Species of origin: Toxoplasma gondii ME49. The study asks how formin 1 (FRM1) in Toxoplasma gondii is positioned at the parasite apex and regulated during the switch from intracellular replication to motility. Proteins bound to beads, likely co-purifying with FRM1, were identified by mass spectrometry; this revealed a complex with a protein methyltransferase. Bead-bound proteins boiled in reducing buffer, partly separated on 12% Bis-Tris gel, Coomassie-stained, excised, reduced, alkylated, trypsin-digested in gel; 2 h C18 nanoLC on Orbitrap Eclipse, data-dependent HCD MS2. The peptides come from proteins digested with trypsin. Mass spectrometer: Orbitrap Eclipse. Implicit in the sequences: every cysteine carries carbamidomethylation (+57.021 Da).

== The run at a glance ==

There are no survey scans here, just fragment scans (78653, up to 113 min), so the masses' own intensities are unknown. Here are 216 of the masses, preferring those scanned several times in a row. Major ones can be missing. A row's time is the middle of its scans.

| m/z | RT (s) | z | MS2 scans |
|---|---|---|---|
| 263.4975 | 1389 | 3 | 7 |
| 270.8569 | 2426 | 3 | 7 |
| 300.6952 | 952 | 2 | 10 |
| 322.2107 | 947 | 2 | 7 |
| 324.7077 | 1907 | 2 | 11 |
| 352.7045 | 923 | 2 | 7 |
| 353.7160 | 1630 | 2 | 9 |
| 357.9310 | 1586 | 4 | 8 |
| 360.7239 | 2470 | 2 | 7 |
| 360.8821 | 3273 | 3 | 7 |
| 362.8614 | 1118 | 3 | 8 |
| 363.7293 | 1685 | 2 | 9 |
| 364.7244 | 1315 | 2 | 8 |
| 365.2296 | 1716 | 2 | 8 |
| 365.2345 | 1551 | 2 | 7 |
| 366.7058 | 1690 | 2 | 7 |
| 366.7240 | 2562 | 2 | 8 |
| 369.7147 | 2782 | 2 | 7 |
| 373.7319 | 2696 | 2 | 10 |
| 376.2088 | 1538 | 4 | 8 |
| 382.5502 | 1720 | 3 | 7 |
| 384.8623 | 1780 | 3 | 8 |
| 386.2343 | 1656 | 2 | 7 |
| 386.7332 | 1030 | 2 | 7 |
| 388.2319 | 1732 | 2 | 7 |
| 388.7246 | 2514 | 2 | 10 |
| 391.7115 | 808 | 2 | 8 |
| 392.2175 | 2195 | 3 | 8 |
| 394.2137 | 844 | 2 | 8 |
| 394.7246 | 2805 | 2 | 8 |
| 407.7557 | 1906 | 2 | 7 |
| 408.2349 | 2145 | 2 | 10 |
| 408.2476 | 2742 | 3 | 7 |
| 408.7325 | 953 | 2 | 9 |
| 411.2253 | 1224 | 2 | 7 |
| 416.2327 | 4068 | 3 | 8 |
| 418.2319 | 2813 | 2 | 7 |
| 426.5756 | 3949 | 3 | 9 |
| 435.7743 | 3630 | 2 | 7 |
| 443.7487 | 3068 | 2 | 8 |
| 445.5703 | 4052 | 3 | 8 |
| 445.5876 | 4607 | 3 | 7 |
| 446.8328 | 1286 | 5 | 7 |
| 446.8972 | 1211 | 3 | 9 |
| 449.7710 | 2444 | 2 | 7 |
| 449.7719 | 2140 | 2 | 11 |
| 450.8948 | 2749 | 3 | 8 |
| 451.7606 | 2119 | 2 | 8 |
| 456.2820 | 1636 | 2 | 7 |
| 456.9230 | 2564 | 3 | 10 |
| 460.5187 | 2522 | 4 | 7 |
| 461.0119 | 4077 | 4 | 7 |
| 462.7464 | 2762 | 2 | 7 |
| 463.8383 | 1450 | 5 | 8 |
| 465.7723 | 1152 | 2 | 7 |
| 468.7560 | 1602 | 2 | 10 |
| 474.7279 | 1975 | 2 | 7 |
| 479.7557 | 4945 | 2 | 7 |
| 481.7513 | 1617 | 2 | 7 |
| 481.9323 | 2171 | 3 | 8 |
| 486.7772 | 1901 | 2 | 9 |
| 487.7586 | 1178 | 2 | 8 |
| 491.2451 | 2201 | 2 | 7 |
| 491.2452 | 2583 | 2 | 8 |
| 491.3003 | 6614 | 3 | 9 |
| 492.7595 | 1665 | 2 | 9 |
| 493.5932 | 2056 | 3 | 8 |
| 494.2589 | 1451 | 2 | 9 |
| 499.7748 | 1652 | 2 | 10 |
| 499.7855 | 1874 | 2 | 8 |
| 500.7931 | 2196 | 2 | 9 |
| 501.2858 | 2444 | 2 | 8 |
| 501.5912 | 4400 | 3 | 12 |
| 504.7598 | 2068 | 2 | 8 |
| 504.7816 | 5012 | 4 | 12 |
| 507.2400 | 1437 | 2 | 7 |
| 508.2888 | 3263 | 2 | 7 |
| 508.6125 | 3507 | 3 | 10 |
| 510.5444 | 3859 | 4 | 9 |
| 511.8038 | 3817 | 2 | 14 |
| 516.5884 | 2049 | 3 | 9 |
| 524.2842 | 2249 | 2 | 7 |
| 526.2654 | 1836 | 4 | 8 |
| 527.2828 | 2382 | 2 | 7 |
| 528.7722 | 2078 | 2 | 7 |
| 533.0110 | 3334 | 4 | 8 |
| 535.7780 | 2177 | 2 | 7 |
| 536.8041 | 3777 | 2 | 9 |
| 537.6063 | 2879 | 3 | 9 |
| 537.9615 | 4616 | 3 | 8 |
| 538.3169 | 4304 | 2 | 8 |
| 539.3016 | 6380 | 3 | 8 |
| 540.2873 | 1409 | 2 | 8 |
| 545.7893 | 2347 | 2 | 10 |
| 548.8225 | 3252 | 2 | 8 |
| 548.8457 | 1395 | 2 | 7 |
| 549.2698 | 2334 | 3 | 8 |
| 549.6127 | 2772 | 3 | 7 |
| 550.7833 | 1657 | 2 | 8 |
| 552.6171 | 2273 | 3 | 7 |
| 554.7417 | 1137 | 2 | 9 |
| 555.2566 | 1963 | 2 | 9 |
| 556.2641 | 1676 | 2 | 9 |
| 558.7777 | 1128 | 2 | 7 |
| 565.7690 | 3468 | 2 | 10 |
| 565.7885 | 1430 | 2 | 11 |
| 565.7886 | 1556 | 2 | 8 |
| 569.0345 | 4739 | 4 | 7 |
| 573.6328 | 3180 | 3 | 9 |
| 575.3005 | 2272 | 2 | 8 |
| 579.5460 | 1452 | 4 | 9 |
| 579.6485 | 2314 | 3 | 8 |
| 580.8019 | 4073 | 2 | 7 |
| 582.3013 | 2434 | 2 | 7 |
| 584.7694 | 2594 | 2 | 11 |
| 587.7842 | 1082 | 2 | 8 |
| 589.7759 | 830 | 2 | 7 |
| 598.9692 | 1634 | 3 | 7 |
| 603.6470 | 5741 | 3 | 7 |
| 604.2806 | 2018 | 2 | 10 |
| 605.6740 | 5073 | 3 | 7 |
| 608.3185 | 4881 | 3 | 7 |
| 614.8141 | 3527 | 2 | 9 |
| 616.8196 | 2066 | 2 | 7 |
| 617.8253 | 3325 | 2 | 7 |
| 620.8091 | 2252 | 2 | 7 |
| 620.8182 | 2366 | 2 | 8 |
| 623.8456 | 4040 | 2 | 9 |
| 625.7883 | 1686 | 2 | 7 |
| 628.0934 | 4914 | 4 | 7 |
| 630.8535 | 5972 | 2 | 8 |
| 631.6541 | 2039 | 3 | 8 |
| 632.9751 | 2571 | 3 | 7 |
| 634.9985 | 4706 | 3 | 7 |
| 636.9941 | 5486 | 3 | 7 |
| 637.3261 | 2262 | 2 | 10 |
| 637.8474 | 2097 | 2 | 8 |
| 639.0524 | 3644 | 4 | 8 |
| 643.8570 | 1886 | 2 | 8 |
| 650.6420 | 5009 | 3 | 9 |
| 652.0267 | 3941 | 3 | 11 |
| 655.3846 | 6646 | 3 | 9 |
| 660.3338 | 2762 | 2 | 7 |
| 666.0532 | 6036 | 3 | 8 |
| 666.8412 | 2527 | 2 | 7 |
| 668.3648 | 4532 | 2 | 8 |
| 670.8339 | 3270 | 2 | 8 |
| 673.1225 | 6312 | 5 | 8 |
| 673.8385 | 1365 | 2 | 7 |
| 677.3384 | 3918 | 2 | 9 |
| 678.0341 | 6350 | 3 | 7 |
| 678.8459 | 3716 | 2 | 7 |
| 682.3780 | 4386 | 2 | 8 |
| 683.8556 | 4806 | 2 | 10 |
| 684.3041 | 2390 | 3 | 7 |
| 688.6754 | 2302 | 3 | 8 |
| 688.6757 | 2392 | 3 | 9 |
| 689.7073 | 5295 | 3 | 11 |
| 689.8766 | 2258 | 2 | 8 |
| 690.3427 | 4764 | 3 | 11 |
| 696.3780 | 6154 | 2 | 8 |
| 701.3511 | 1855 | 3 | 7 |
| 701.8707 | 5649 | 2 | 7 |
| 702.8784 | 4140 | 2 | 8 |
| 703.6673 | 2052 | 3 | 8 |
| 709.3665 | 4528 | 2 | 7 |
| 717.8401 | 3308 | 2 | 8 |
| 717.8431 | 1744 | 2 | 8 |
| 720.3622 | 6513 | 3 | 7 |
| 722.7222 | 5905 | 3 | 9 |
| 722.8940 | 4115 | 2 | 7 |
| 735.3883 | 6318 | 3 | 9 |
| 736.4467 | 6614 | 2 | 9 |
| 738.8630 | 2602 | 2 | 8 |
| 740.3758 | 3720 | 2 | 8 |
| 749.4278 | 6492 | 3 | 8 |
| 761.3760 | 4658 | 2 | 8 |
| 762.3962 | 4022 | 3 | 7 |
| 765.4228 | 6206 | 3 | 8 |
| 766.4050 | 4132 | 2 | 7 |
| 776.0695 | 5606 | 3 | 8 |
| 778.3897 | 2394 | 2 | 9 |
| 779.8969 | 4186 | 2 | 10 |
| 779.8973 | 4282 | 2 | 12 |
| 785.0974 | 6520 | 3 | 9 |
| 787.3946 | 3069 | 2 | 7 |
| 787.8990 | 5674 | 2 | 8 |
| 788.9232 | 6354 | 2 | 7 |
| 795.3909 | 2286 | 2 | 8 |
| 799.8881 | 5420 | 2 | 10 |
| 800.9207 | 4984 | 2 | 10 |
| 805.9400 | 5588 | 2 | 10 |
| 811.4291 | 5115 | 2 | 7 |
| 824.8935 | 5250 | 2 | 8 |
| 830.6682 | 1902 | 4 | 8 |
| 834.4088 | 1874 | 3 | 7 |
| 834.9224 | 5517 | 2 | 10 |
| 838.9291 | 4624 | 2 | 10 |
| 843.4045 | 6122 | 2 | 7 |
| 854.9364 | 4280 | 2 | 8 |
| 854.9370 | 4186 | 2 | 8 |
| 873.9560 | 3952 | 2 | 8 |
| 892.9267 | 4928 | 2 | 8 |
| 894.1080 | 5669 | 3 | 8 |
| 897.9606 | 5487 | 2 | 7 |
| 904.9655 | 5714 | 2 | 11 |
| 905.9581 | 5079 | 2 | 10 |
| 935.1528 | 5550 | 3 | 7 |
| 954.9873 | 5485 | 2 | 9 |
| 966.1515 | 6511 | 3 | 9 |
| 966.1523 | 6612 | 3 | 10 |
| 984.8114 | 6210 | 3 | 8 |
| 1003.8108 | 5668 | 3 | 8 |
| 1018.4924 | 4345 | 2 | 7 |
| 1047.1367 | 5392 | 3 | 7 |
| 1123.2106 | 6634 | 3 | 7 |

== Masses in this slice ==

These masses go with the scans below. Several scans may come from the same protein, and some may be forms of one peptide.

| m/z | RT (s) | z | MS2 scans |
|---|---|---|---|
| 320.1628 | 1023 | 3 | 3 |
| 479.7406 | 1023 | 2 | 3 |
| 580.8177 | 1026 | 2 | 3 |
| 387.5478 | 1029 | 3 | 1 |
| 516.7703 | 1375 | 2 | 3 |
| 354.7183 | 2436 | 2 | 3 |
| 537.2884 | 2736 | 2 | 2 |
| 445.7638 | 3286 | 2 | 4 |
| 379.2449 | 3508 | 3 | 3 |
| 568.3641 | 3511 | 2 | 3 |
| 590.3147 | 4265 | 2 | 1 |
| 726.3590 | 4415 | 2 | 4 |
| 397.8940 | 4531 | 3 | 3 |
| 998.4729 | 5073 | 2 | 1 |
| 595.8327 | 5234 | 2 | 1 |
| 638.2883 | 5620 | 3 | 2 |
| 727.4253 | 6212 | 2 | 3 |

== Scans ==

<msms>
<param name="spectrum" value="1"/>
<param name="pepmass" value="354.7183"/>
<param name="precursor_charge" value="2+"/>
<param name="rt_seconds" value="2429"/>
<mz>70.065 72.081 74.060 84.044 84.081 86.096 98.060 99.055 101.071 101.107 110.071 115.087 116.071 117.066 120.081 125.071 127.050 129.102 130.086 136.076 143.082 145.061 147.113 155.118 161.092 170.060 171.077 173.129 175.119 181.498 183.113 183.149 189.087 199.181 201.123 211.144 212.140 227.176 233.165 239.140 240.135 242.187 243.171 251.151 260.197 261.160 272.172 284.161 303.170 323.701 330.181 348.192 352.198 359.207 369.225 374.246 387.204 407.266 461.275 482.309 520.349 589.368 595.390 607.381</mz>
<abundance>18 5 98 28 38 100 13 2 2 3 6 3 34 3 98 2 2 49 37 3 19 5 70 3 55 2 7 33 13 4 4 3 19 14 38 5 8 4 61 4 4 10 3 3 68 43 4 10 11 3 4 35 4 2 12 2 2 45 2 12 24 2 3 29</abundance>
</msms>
Candidates, best first: unidentified

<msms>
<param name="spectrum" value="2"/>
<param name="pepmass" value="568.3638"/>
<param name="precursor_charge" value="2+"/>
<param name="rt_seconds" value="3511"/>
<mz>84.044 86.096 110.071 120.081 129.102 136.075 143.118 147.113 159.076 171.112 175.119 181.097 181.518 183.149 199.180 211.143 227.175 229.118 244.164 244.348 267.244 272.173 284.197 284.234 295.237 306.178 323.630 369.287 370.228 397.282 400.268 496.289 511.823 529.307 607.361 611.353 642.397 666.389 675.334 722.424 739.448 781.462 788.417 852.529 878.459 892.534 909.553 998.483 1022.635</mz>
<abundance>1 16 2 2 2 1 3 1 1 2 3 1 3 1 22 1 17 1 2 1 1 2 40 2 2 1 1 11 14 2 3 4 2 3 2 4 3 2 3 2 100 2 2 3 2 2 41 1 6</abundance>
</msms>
Candidates, best first:
#1 ILGLPIERPK: 0.99
Protein: Citrate synthase (TGME49_268890, S8GIJ1)
Peaks accounted for: 147.113 y1, 244.164 y2, 400.268 y3, 529.307 y4, 642.397 y5, 739.448 y6, 370.228 y6++, 852.529 y7, 909.553 y8, 1022.635 y9, 511.823 y9++, 227.175 b2, 284.197 b3, 397.282 b4, 129.102 y1-H2O, 722.424 y6-NH3, 892.534 y8-NH3, 199.180 a2, 369.287 a4, 143.118 int LG-CO, 171.112 int LG, 183.149 int LP-CO, 211.143 int LP, 496.289 int PIER, 84.044 Imm-E-H2O, 86.096 Imm-L/I

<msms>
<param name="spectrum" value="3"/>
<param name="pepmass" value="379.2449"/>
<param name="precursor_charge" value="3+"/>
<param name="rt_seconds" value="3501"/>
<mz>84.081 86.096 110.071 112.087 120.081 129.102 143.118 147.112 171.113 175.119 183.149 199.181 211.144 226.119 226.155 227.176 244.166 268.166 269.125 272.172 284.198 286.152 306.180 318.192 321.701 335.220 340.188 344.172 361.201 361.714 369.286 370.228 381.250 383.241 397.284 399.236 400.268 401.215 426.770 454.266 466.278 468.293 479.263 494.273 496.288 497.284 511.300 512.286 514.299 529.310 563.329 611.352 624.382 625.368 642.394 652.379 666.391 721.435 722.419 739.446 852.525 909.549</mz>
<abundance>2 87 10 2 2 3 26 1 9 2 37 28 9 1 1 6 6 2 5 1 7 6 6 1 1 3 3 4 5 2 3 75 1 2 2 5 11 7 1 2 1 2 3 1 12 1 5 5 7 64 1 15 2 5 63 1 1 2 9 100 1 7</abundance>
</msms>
Same neutral mass as scan 2, at another charge and at about the same time. Shared peaks include that scan's y2, y3, y4, y5, y6, y6++, y7 and y8.
Candidates, best first:
#1 ILGLPIERPK: 0.99
Protein: Citrate synthase (TGME49_268890, S8GIJ1)
Peaks accounted for: 147.112 y1, 244.166 y2, 400.268 y3, 529.310 y4, 642.394 y5, 321.701 y5++, 739.446 y6, 370.228 y6++, 852.525 y7, 426.770 y7++, 909.549 y8, 227.176 b2, 284.198 b3, 397.284 b4, 129.102 y1-H2O, 226.155 y2-H2O, 383.241 y3-NH3, 511.300 y4-H2O, 512.286 y4-NH3, 624.382 y5-H2O, 625.368 y5-NH3, 721.435 y6-H2O, 722.419 y6-NH3, 361.714 y6-NH3++, 199.181 a2, 369.286 a4, 143.118 int LG-CO, 171.113 int LG, 183.149 int LP-CO, 211.144 int LP, 268.166 int GLP, 286.152 int ER, 340.188 int PIE, 381.250 int LGLP, 399.236 int IER, 496.288 int PIER, 84.081 Imm-K-NH3, 86.096 Imm-L/I, 112.087 Imm-R-NH3

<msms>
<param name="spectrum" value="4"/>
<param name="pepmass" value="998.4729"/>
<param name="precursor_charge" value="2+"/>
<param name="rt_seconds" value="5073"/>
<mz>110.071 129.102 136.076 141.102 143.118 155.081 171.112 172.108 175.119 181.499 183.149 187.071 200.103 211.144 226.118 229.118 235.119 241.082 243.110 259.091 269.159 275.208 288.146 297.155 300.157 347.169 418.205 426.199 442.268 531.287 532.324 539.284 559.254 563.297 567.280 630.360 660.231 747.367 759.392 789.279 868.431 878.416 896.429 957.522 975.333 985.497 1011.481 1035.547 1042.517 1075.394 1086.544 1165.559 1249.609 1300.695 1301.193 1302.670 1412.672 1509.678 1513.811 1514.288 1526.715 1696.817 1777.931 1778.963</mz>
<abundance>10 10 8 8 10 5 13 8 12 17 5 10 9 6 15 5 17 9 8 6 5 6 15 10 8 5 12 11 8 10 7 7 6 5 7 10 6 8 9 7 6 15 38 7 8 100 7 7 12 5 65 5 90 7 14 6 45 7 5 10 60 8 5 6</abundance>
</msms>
Candidates, best first:
#1 SAM[Oxidation]GDPRQPGALASGNTGHR: 0.20
#2 EEATAVSASSRDTVTGEER with an M+1 precursor: 0.05
The fragments do not clearly separate these candidates.
Protein: Uncharacterized protein (TGME49_202010, S8F9F0), if the peptide is right
Fragments explained for the first candidate: 175.119 y1, 1412.672 b15, 1526.715 b16, 1509.678 b16-NH3, 110.071 Imm-H
Further peaks fit a co-eluting peptide: AVEGLNYYTPEEVIAGDR, charge 2, m/z 998.48; its peaks: 171.112 b2, 300.157 b3, 347.169 y3, 418.205 y4, 531.287 y5, 630.360 y6, 747.367 b7, 985.497 y9, 1011.481 b9, 1086.544 y10, 1249.609 y11, 1696.817 y15

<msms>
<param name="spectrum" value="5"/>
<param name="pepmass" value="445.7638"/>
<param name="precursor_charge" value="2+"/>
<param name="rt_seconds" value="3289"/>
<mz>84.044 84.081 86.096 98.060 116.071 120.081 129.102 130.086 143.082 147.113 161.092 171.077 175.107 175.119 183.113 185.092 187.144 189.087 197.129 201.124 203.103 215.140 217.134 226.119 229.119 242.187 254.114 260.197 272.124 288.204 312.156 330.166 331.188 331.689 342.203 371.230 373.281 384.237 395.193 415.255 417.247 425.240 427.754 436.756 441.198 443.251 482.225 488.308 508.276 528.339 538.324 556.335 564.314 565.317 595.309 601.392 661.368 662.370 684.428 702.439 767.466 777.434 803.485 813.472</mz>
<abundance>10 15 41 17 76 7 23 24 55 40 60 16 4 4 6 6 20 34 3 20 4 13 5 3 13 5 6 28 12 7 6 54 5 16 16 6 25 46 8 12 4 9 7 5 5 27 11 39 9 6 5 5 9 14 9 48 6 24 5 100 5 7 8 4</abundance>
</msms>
Candidates, best first:
#1 STTLDLLK: 0.99
Protein: Citrate synthase (TGME49_268890, S8GIJ1)
Peaks accounted for: 147.113 y1, 260.197 y2, 373.281 y3, 488.308 y4, 601.392 y5, 702.439 y6, 803.485 y7, 189.087 b2, 129.102 y1-H2O, 130.086 y1-NH3, 242.187 y2-H2O, 684.428 y6-H2O, 171.077 b2-H2O, 272.124 b3-H2O, 161.092 a2, 436.756 precursor-H2O++, 175.107 int TT-CO, 185.092 int TT-H2O, 187.144 int TL-CO, 197.129 int TL-H2O, 201.124 int LD-CO, 203.103 int TT, 215.140 int TL, 229.119 int LD, 312.156 int TLD-H2O, 330.166 int TLD, 342.203 int LDL, 443.251 int TLDL, 84.081 Imm-K-NH3, 86.096 Imm-L/I

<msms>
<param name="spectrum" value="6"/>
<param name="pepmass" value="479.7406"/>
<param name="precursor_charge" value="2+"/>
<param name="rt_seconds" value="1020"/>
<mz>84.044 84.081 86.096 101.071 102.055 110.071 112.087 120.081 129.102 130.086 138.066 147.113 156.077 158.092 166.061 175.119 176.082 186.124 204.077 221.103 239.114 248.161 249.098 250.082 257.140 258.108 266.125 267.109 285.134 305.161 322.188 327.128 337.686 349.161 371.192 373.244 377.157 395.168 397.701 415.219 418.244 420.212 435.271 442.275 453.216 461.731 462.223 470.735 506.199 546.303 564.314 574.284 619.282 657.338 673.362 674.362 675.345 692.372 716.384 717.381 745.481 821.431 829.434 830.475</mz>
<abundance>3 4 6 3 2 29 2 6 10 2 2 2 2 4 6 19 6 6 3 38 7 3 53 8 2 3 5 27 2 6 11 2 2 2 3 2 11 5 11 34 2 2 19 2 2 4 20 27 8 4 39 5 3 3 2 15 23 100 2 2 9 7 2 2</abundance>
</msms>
Candidates, best first:
#1 EHQELFR: 0.99
Protein: Citrate synthase (TGME49_268890, S8GIJ1)
Peaks accounted for: 175.119 y1, 322.188 y2, 435.271 y3, 564.314 y4, 692.372 y5, 829.434 y6, 415.219 y6++, 267.109 b2, 395.168 b3, 158.092 y1-NH3, 305.161 y2-NH3, 418.244 y3-NH3, 546.303 y4-H2O, 674.362 y5-H2O, 675.345 y5-NH3, 337.686 y5-H2O++, 249.098 b2-H2O, 377.157 b3-H2O, 506.199 b4-H2O, 619.282 b5-H2O, 102.055 a1, 239.114 a2, 470.735 precursor-H2O++, 258.108 int QE, 266.125 int HQ, 371.192 int QEL, 84.044 Imm-E-H2O, 86.096 Imm-L/I, 101.071 Imm-Q, 110.071 Imm-H, 112.087 Imm-R-NH3, 120.081 Imm-F

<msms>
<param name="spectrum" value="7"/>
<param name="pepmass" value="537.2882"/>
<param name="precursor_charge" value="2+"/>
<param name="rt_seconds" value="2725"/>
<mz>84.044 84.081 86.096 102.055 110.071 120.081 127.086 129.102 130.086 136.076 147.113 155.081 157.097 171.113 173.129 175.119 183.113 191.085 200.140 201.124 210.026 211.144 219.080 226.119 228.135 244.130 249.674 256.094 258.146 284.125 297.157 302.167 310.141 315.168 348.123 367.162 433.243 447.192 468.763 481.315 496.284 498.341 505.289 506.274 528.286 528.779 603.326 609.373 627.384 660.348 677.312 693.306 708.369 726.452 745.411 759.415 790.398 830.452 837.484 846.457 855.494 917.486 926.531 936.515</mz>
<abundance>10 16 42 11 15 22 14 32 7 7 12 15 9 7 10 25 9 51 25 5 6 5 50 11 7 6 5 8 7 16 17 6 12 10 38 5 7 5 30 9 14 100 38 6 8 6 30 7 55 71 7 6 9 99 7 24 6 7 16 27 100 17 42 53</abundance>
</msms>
Candidates, best first:
#1 M[Oxidation]AEVEPLLR: 0.99
Protein: Transmembrane protein (TGME49_235660, S8EWF9)
Peaks accounted for: 175.119 y1, 498.341 y4, 249.674 y4++, 627.384 y5, 726.452 y6, 855.494 y7, 926.531 y8, 219.080 b2, 348.123 b3, 447.192 b4, 481.315 y4-NH3, 609.373 y5-H2O, 837.484 y7-H2O, 155.081 b2-CH4SO, 284.125 b3-CH4SO, 191.085 a2, 505.289 precursor-CH4SO++, 528.286 precursor-H2O++, 528.779 precursor-NH3++, 211.144 int PL, 84.044 Imm-E-H2O, 86.096 Imm-L/I, 102.055 Imm-E

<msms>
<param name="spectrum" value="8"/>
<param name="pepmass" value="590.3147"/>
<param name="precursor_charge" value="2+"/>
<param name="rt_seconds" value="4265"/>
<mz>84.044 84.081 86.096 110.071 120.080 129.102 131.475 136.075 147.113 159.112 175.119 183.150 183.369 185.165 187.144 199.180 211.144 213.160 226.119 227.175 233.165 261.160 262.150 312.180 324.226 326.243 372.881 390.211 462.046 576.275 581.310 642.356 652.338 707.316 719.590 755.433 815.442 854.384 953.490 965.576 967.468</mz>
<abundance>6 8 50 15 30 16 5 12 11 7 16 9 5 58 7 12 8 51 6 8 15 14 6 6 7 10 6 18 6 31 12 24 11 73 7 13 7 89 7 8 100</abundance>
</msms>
Candidates, best first:
#1 LVLFMADQSR: 0.99
Protein: Transmembrane protein (TGME49_235660, S8EWF9)
Peaks accounted for: 175.119 y1, 262.150 y2, 390.211 y3, 576.275 y5, 707.316 y6, 854.384 y7, 967.468 y8, 213.160 b2, 326.243 b3, 185.165 a2, 581.310 precursor-H2O++, 233.165 int LF-CO, 261.160 int LF, 84.044 Imm-Q-NH3, 86.096 Imm-L/I, 120.080 Imm-F

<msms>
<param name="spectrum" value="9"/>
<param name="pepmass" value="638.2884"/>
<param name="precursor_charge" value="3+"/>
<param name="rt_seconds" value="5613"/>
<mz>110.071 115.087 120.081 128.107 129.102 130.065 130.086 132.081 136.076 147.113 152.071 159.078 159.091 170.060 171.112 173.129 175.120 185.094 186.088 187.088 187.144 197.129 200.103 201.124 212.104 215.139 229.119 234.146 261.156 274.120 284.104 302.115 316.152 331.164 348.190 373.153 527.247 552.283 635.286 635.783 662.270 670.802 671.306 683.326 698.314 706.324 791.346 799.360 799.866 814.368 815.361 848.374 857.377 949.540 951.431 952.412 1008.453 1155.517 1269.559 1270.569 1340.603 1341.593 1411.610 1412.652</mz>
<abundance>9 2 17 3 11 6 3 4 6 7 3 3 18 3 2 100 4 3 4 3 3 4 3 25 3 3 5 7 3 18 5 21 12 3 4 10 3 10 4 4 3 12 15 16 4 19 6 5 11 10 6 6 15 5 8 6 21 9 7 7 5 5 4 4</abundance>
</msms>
Candidates, best first:
#1 SLDWAANFGHMMGFNSK: 0.99
Protein: Citrate synthase (TGME49_268890, S8GIJ1)
Peaks accounted for: 147.113 y1, 234.146 y2, 348.190 y3, 552.283 y5, 683.326 y6, 814.368 y7, 951.431 y8, 1008.453 y9, 1155.517 y10, 1269.559 y11, 635.286 y11++, 1340.603 y12, 670.802 y12++, 1411.610 y13, 706.324 y13++, 799.360 y14++, 201.124 b2, 316.152 b3, 129.102 y1-H2O, 130.086 y1-NH3, 331.164 y3-NH3, 848.374 y15-NH3++, 173.129 a2, 186.088 int AN, 229.119 int LD, 274.120 int DW-CO, 302.115 int DW, 373.153 int DWA, 110.071 Imm-H, 120.081 Imm-F, 159.091 Imm-W, 635.783 y11++ M+1, 671.306 y12++ M+1, 1270.569 y11 M+1

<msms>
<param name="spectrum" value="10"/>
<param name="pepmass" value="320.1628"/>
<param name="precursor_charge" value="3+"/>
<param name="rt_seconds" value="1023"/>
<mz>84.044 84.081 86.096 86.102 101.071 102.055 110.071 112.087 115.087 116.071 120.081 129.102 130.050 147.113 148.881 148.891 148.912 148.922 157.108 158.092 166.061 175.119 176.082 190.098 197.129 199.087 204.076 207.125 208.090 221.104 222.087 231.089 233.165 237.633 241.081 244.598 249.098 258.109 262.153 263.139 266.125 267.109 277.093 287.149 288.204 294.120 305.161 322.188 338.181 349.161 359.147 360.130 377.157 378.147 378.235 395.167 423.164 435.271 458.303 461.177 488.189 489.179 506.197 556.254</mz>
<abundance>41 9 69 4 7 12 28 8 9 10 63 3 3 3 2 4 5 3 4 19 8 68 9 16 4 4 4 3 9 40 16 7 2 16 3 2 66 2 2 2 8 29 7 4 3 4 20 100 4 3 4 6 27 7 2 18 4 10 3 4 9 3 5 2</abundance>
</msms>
The same neutral mass as scan 6, at another charge and at about the same time. The peaks in common include that scan's b2, b3, y1, y2 and y3.
Candidates, best first:
#1 EHQELFR: 0.99
Protein: Citrate synthase (TGME49_268890, S8GIJ1)
Peaks accounted for: 175.119 y1, 322.188 y2, 435.271 y3, 267.109 b2, 395.167 b3, 157.108 y1-H2O, 158.092 y1-NH3, 305.161 y2-NH3, 249.098 b2-H2O, 377.157 b3-H2O, 506.197 b4-H2O, 102.055 a1, 258.109 int QE, 266.125 int HQ, 84.044 Imm-E-H2O, 86.096 Imm-L/I, 101.071 Imm-Q, 110.071 Imm-H, 112.087 Imm-R-NH3, 120.081 Imm-F

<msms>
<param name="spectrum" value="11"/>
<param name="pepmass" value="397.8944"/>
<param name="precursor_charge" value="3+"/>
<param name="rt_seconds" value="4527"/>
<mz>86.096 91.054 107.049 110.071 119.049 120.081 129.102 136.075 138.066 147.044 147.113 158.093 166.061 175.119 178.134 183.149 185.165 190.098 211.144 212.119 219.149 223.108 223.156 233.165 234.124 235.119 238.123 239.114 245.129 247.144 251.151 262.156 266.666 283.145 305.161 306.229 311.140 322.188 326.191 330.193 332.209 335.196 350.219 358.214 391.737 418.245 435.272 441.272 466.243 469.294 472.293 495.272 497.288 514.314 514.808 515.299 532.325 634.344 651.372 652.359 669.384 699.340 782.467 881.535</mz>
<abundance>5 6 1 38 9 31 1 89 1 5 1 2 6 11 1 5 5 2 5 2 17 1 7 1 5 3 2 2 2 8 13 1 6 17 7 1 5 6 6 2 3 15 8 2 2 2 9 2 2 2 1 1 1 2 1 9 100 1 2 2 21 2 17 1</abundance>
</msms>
Candidates, best first:
#1 YFVLHPLFR: 0.99
Protein: Transmembrane protein (TGME49_235660, S8EWF9)
Peaks accounted for: 175.119 y1, 322.188 y2, 435.272 y3, 532.325 y4, 266.666 y4++, 669.384 y5, 335.196 y5++, 782.467 y6, 391.737 y6++, 881.535 y7, 441.272 y7++, 514.808 y8++, 311.140 b2, 158.093 y1-NH3, 305.161 y2-NH3, 418.245 y3-NH3, 514.314 y4-H2O, 515.299 y4-NH3, 652.359 y5-NH3, 283.145 a2, 183.149 int PL-CO, 211.144 int PL, 219.149 int FV-CO, 223.156 int LH-CO, 235.119 int HP, 247.144 int FV, 251.151 int LH, 350.219 int VLH, 358.214 int PLF, 495.272 int HPLF, 497.288 int FVLH, 86.096 Imm-L/I, 110.071 Imm-H, 120.081 Imm-F, 136.075 Imm-Y

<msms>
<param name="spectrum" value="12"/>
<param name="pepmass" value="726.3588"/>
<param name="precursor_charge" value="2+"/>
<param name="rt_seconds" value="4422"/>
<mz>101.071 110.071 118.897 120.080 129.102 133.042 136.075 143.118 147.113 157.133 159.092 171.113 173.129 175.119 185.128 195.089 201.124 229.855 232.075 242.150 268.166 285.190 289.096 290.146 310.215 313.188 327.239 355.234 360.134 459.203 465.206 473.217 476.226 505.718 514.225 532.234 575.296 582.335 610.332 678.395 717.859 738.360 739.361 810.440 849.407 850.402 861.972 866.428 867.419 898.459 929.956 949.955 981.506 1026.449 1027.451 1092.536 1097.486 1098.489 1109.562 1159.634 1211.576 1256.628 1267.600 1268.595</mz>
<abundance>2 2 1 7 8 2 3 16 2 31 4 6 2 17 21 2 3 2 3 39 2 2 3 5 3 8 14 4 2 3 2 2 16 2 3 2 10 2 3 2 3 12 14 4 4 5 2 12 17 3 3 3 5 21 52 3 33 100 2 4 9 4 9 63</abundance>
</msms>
Candidates, best first:
#1 AIGIACQYVWDR: 0.99
Protein: Citrate synthase (TGME49_268890, S8GIJ1)
Peaks accounted for: 175.119 y1, 290.146 y2, 476.226 y3, 575.296 y4, 738.360 y5, 1026.449 y7, 1097.486 y8, 1267.600 y10, 185.128 b2, 242.150 b3, 355.234 b4, 459.203 y3-NH3, 157.133 a2, 327.239 a4, 360.134 int ACQ, 473.217 int IACQ, 101.071 Imm-Q, 133.042 Imm-C(cam), 136.075 Imm-Y, 159.092 Imm-W

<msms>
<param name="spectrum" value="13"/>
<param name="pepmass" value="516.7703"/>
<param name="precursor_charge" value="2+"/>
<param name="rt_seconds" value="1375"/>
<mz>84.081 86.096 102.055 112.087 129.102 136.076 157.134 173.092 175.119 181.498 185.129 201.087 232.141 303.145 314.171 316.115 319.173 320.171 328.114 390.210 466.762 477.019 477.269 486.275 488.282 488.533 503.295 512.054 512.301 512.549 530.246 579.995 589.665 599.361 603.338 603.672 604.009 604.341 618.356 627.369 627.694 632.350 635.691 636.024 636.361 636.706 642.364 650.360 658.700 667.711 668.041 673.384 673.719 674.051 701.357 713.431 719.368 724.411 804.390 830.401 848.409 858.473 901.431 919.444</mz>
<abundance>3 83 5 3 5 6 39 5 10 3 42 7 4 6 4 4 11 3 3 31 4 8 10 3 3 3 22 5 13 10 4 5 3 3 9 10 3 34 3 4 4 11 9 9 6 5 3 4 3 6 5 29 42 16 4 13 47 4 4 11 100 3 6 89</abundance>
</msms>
Candidates, best first:
#1 IAEDTLASGR: 0.99
Protein: Citrate synthase (TGME49_268890, S8GIJ1)
Peaks accounted for: 175.119 y1, 232.141 y2, 319.173 y3, 390.210 y4, 503.295 y5, 604.341 y6, 719.368 y7, 848.409 y8, 919.444 y9, 185.129 b2, 314.171 b3, 530.246 b5, 701.357 y7-H2O, 830.401 y8-H2O, 901.431 y9-H2O, 157.134 a2, 173.092 int AE-CO, 201.087 int AE, 316.115 int AED, 86.096 Imm-L/I, 102.055 Imm-E, 112.087 Imm-R-NH3

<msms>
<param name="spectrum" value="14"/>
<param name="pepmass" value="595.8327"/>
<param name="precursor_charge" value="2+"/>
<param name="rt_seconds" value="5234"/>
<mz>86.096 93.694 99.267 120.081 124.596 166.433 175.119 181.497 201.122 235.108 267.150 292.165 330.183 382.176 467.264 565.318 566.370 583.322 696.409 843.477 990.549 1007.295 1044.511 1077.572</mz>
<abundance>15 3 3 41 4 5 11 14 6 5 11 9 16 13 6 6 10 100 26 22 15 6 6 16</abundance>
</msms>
Candidates, best first:
#1 ISFFLPPVDR: 0.99
Protein: Transmembrane protein (TGME49_235660, S8EWF9)
Peaks accounted for: 175.119 y1, 583.322 y5, 292.165 y5++, 696.409 y6, 843.477 y7, 990.549 y8, 1077.572 y9, 201.122 b2, 565.318 y5-H2O, 330.183 b3-H2O, 235.108 int SF, 382.176 int SFF, 86.096 Imm-L/I, 120.081 Imm-F

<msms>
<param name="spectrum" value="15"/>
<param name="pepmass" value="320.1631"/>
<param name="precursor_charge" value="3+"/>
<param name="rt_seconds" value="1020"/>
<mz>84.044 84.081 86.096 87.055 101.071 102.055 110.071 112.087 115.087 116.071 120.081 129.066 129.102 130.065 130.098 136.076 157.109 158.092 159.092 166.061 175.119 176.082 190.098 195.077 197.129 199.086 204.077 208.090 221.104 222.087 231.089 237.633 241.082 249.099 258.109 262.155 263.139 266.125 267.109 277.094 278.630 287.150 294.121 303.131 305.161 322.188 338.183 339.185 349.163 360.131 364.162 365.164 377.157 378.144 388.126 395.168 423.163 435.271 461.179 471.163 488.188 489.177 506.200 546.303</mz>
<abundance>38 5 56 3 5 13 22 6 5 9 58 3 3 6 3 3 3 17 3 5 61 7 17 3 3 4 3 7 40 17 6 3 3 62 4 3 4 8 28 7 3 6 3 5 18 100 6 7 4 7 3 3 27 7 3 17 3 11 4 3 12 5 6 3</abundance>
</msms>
The same neutral mass as scan 6, at another charge and at about the same time. Recurring here: that scan's b2, b3, y1, y2 and y3.
Candidates, best first:
#1 EHQELFR: 0.99
Protein: Citrate synthase (TGME49_268890, S8GIJ1)
Peaks accounted for: 175.119 y1, 322.188 y2, 435.271 y3, 267.109 b2, 395.168 b3, 157.109 y1-H2O, 158.092 y1-NH3, 305.161 y2-NH3, 546.303 y4-H2O, 249.099 b2-H2O, 377.157 b3-H2O, 378.144 b3-NH3, 506.200 b4-H2O, 102.055 a1, 258.109 int QE, 266.125 int HQ, 84.044 Imm-E-H2O, 86.096 Imm-L/I, 101.071 Imm-Q, 110.071 Imm-H, 112.087 Imm-R-NH3, 120.081 Imm-F

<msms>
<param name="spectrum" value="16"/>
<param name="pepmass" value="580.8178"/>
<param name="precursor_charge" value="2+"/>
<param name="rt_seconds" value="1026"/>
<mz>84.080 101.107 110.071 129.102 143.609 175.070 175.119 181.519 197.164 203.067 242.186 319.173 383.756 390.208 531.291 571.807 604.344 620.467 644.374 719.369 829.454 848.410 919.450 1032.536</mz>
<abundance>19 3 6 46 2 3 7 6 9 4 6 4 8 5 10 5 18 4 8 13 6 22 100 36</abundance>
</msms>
Against scan 13, the neutral mass is about 128.10 Da heavier. Recurring here: that scan's y1, y3, y4, y6, y7, y8 and y9.
Candidates, best first:
#1 KIAEDTLASGR: 0.99
Protein: Citrate synthase (TGME49_268890, S8GIJ1)
Peaks accounted for: 175.119 y1, 319.173 y3, 390.208 y4, 604.344 y6, 719.369 y7, 848.410 y8, 919.450 y9, 1032.536 y10, 242.186 b2, 101.107 a1, 571.807 precursor-H2O++, 84.080 Imm-K-NH3

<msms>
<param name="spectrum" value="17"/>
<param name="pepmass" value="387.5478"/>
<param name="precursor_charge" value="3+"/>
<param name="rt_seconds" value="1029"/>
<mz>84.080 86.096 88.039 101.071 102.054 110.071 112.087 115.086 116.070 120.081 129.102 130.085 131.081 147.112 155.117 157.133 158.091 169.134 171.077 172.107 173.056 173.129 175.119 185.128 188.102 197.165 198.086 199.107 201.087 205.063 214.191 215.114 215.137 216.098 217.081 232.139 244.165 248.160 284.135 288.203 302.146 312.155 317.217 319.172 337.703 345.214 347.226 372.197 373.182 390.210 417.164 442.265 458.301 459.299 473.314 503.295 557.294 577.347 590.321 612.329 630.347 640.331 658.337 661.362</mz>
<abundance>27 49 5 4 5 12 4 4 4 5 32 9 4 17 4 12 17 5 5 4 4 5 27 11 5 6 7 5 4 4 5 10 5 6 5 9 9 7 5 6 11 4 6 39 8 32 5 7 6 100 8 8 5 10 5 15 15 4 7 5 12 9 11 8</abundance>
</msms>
The same neutral mass as scan 16, in a different charge state and at about the same time. Shared peaks include scan 16's y1, y3 and y4.
Candidates, best first:
#1 KIAEDTLASGR: 0.99
Protein: Citrate synthase (TGME49_268890, S8GIJ1)
Peaks accounted for: 175.119 y1, 232.139 y2, 319.172 y3, 390.210 y4, 503.295 y5, 442.265 b4, 557.294 b5, 658.337 b6, 158.091 y1-NH3, 215.114 y2-NH3, 302.146 y3-NH3, 372.197 y4-H2O, 373.182 y4-NH3, 640.331 b6-H2O, 214.191 a2, 630.347 a6, 157.133 int IA-CO, 185.128 int IA, 198.086 int ASG-H2O, 201.087 int AE, 215.137 int TL, 216.098 int ASG, 217.081 int DT, 417.164 int AEDT, 84.080 Imm-K-NH3, 86.096 Imm-L/I, 88.039 Imm-D, 102.054 Imm-E, 112.087 Imm-R-NH3

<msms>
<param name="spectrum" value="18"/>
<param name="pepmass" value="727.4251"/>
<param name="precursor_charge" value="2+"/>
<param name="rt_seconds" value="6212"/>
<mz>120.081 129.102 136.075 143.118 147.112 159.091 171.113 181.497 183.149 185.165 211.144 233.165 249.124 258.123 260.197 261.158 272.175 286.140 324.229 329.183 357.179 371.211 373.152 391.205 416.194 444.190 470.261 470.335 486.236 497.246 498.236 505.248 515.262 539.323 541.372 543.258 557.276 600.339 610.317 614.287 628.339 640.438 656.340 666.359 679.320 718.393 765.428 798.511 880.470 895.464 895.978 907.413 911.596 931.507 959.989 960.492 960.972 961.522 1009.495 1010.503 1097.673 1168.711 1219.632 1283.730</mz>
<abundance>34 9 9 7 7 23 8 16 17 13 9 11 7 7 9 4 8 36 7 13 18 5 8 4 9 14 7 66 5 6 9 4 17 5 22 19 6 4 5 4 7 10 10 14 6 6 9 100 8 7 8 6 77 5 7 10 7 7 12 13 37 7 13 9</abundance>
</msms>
Candidates, best first:
#1 VADAWIASVAPLLK: 0.99
Protein: Transmembrane protein (TGME49_235660, S8EWF9)
Peaks accounted for: 147.112 y1, 260.197 y2, 470.335 y4, 541.372 y5, 640.438 y6, 798.511 y8, 911.596 y9, 1097.673 y10, 1168.711 y11, 1283.730 y12, 171.113 b2, 286.140 b3, 357.179 b4, 543.258 b5, 656.340 b6, 129.102 y1-H2O, 895.464 b9-H2O, 143.118 a2, 329.183 a4, 515.262 a5, 183.149 int PL-CO, 211.144 int PL, 258.123 int AW, 324.229 int PLL, 371.211 int AWI, 373.152 int DAW, 444.190 int ADAW, 486.236 int DAWI, 159.091 Imm-W

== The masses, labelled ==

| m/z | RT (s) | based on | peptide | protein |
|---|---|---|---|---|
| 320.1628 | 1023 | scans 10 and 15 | EHQELFR | Citrate synthase (S8GIJ1) |
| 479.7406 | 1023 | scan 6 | EHQELFR | Citrate synthase (S8GIJ1) |
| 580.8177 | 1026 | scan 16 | KIAEDTLASGR | Citrate synthase (S8GIJ1) |
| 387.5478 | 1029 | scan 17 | KIAEDTLASGR | Citrate synthase (S8GIJ1) |
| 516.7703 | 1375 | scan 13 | IAEDTLASGR | Citrate synthase (S8GIJ1) |
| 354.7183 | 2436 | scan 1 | not assigned | - |
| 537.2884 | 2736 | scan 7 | M[Oxidation]AEVEPLLR | Transmembrane protein (S8EWF9) |
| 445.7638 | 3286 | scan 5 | STTLDLLK | Citrate synthase (S8GIJ1) |
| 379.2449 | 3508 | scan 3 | ILGLPIERPK | Citrate synthase (S8GIJ1) |
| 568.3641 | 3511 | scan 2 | ILGLPIERPK | Citrate synthase (S8GIJ1) |
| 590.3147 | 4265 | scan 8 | LVLFMADQSR | Transmembrane protein (S8EWF9) |
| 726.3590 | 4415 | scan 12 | AIGIACQYVWDR | Citrate synthase (S8GIJ1) |
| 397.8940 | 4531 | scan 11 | YFVLHPLFR | Transmembrane protein (S8EWF9) |
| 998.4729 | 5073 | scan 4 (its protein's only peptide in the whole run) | SAM[Oxidation]GDPRQPGALASGNTGHR (only a guess) | Uncharacterized protein (S8F9F0), if the peptide is right (rests on one peptide) |
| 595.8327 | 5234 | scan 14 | ISFFLPPVDR | Transmembrane protein (S8EWF9) |
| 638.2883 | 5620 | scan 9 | SLDWAANFGHMMGFNSK | Citrate synthase (S8GIJ1) |
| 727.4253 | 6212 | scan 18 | VADAWIASVAPLLK | Transmembrane protein (S8EWF9) |

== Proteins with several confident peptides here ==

- Scans 2, 3, 5, 6, 9, 10, 12, 13, 15, 16 and 17: 7 peptides of Citrate synthase (TGME49_268890, S8GIJ1). These scans cover residues 325-348, 423-433 and 522-551 of its 560 residues.
- Scans 7, 8, 11, 14 and 18: 5 peptides of Transmembrane protein (TGME49_235660, S8EWF9). These scans cover residues 255-268, 317-325 and 464-492 of its 573 residues.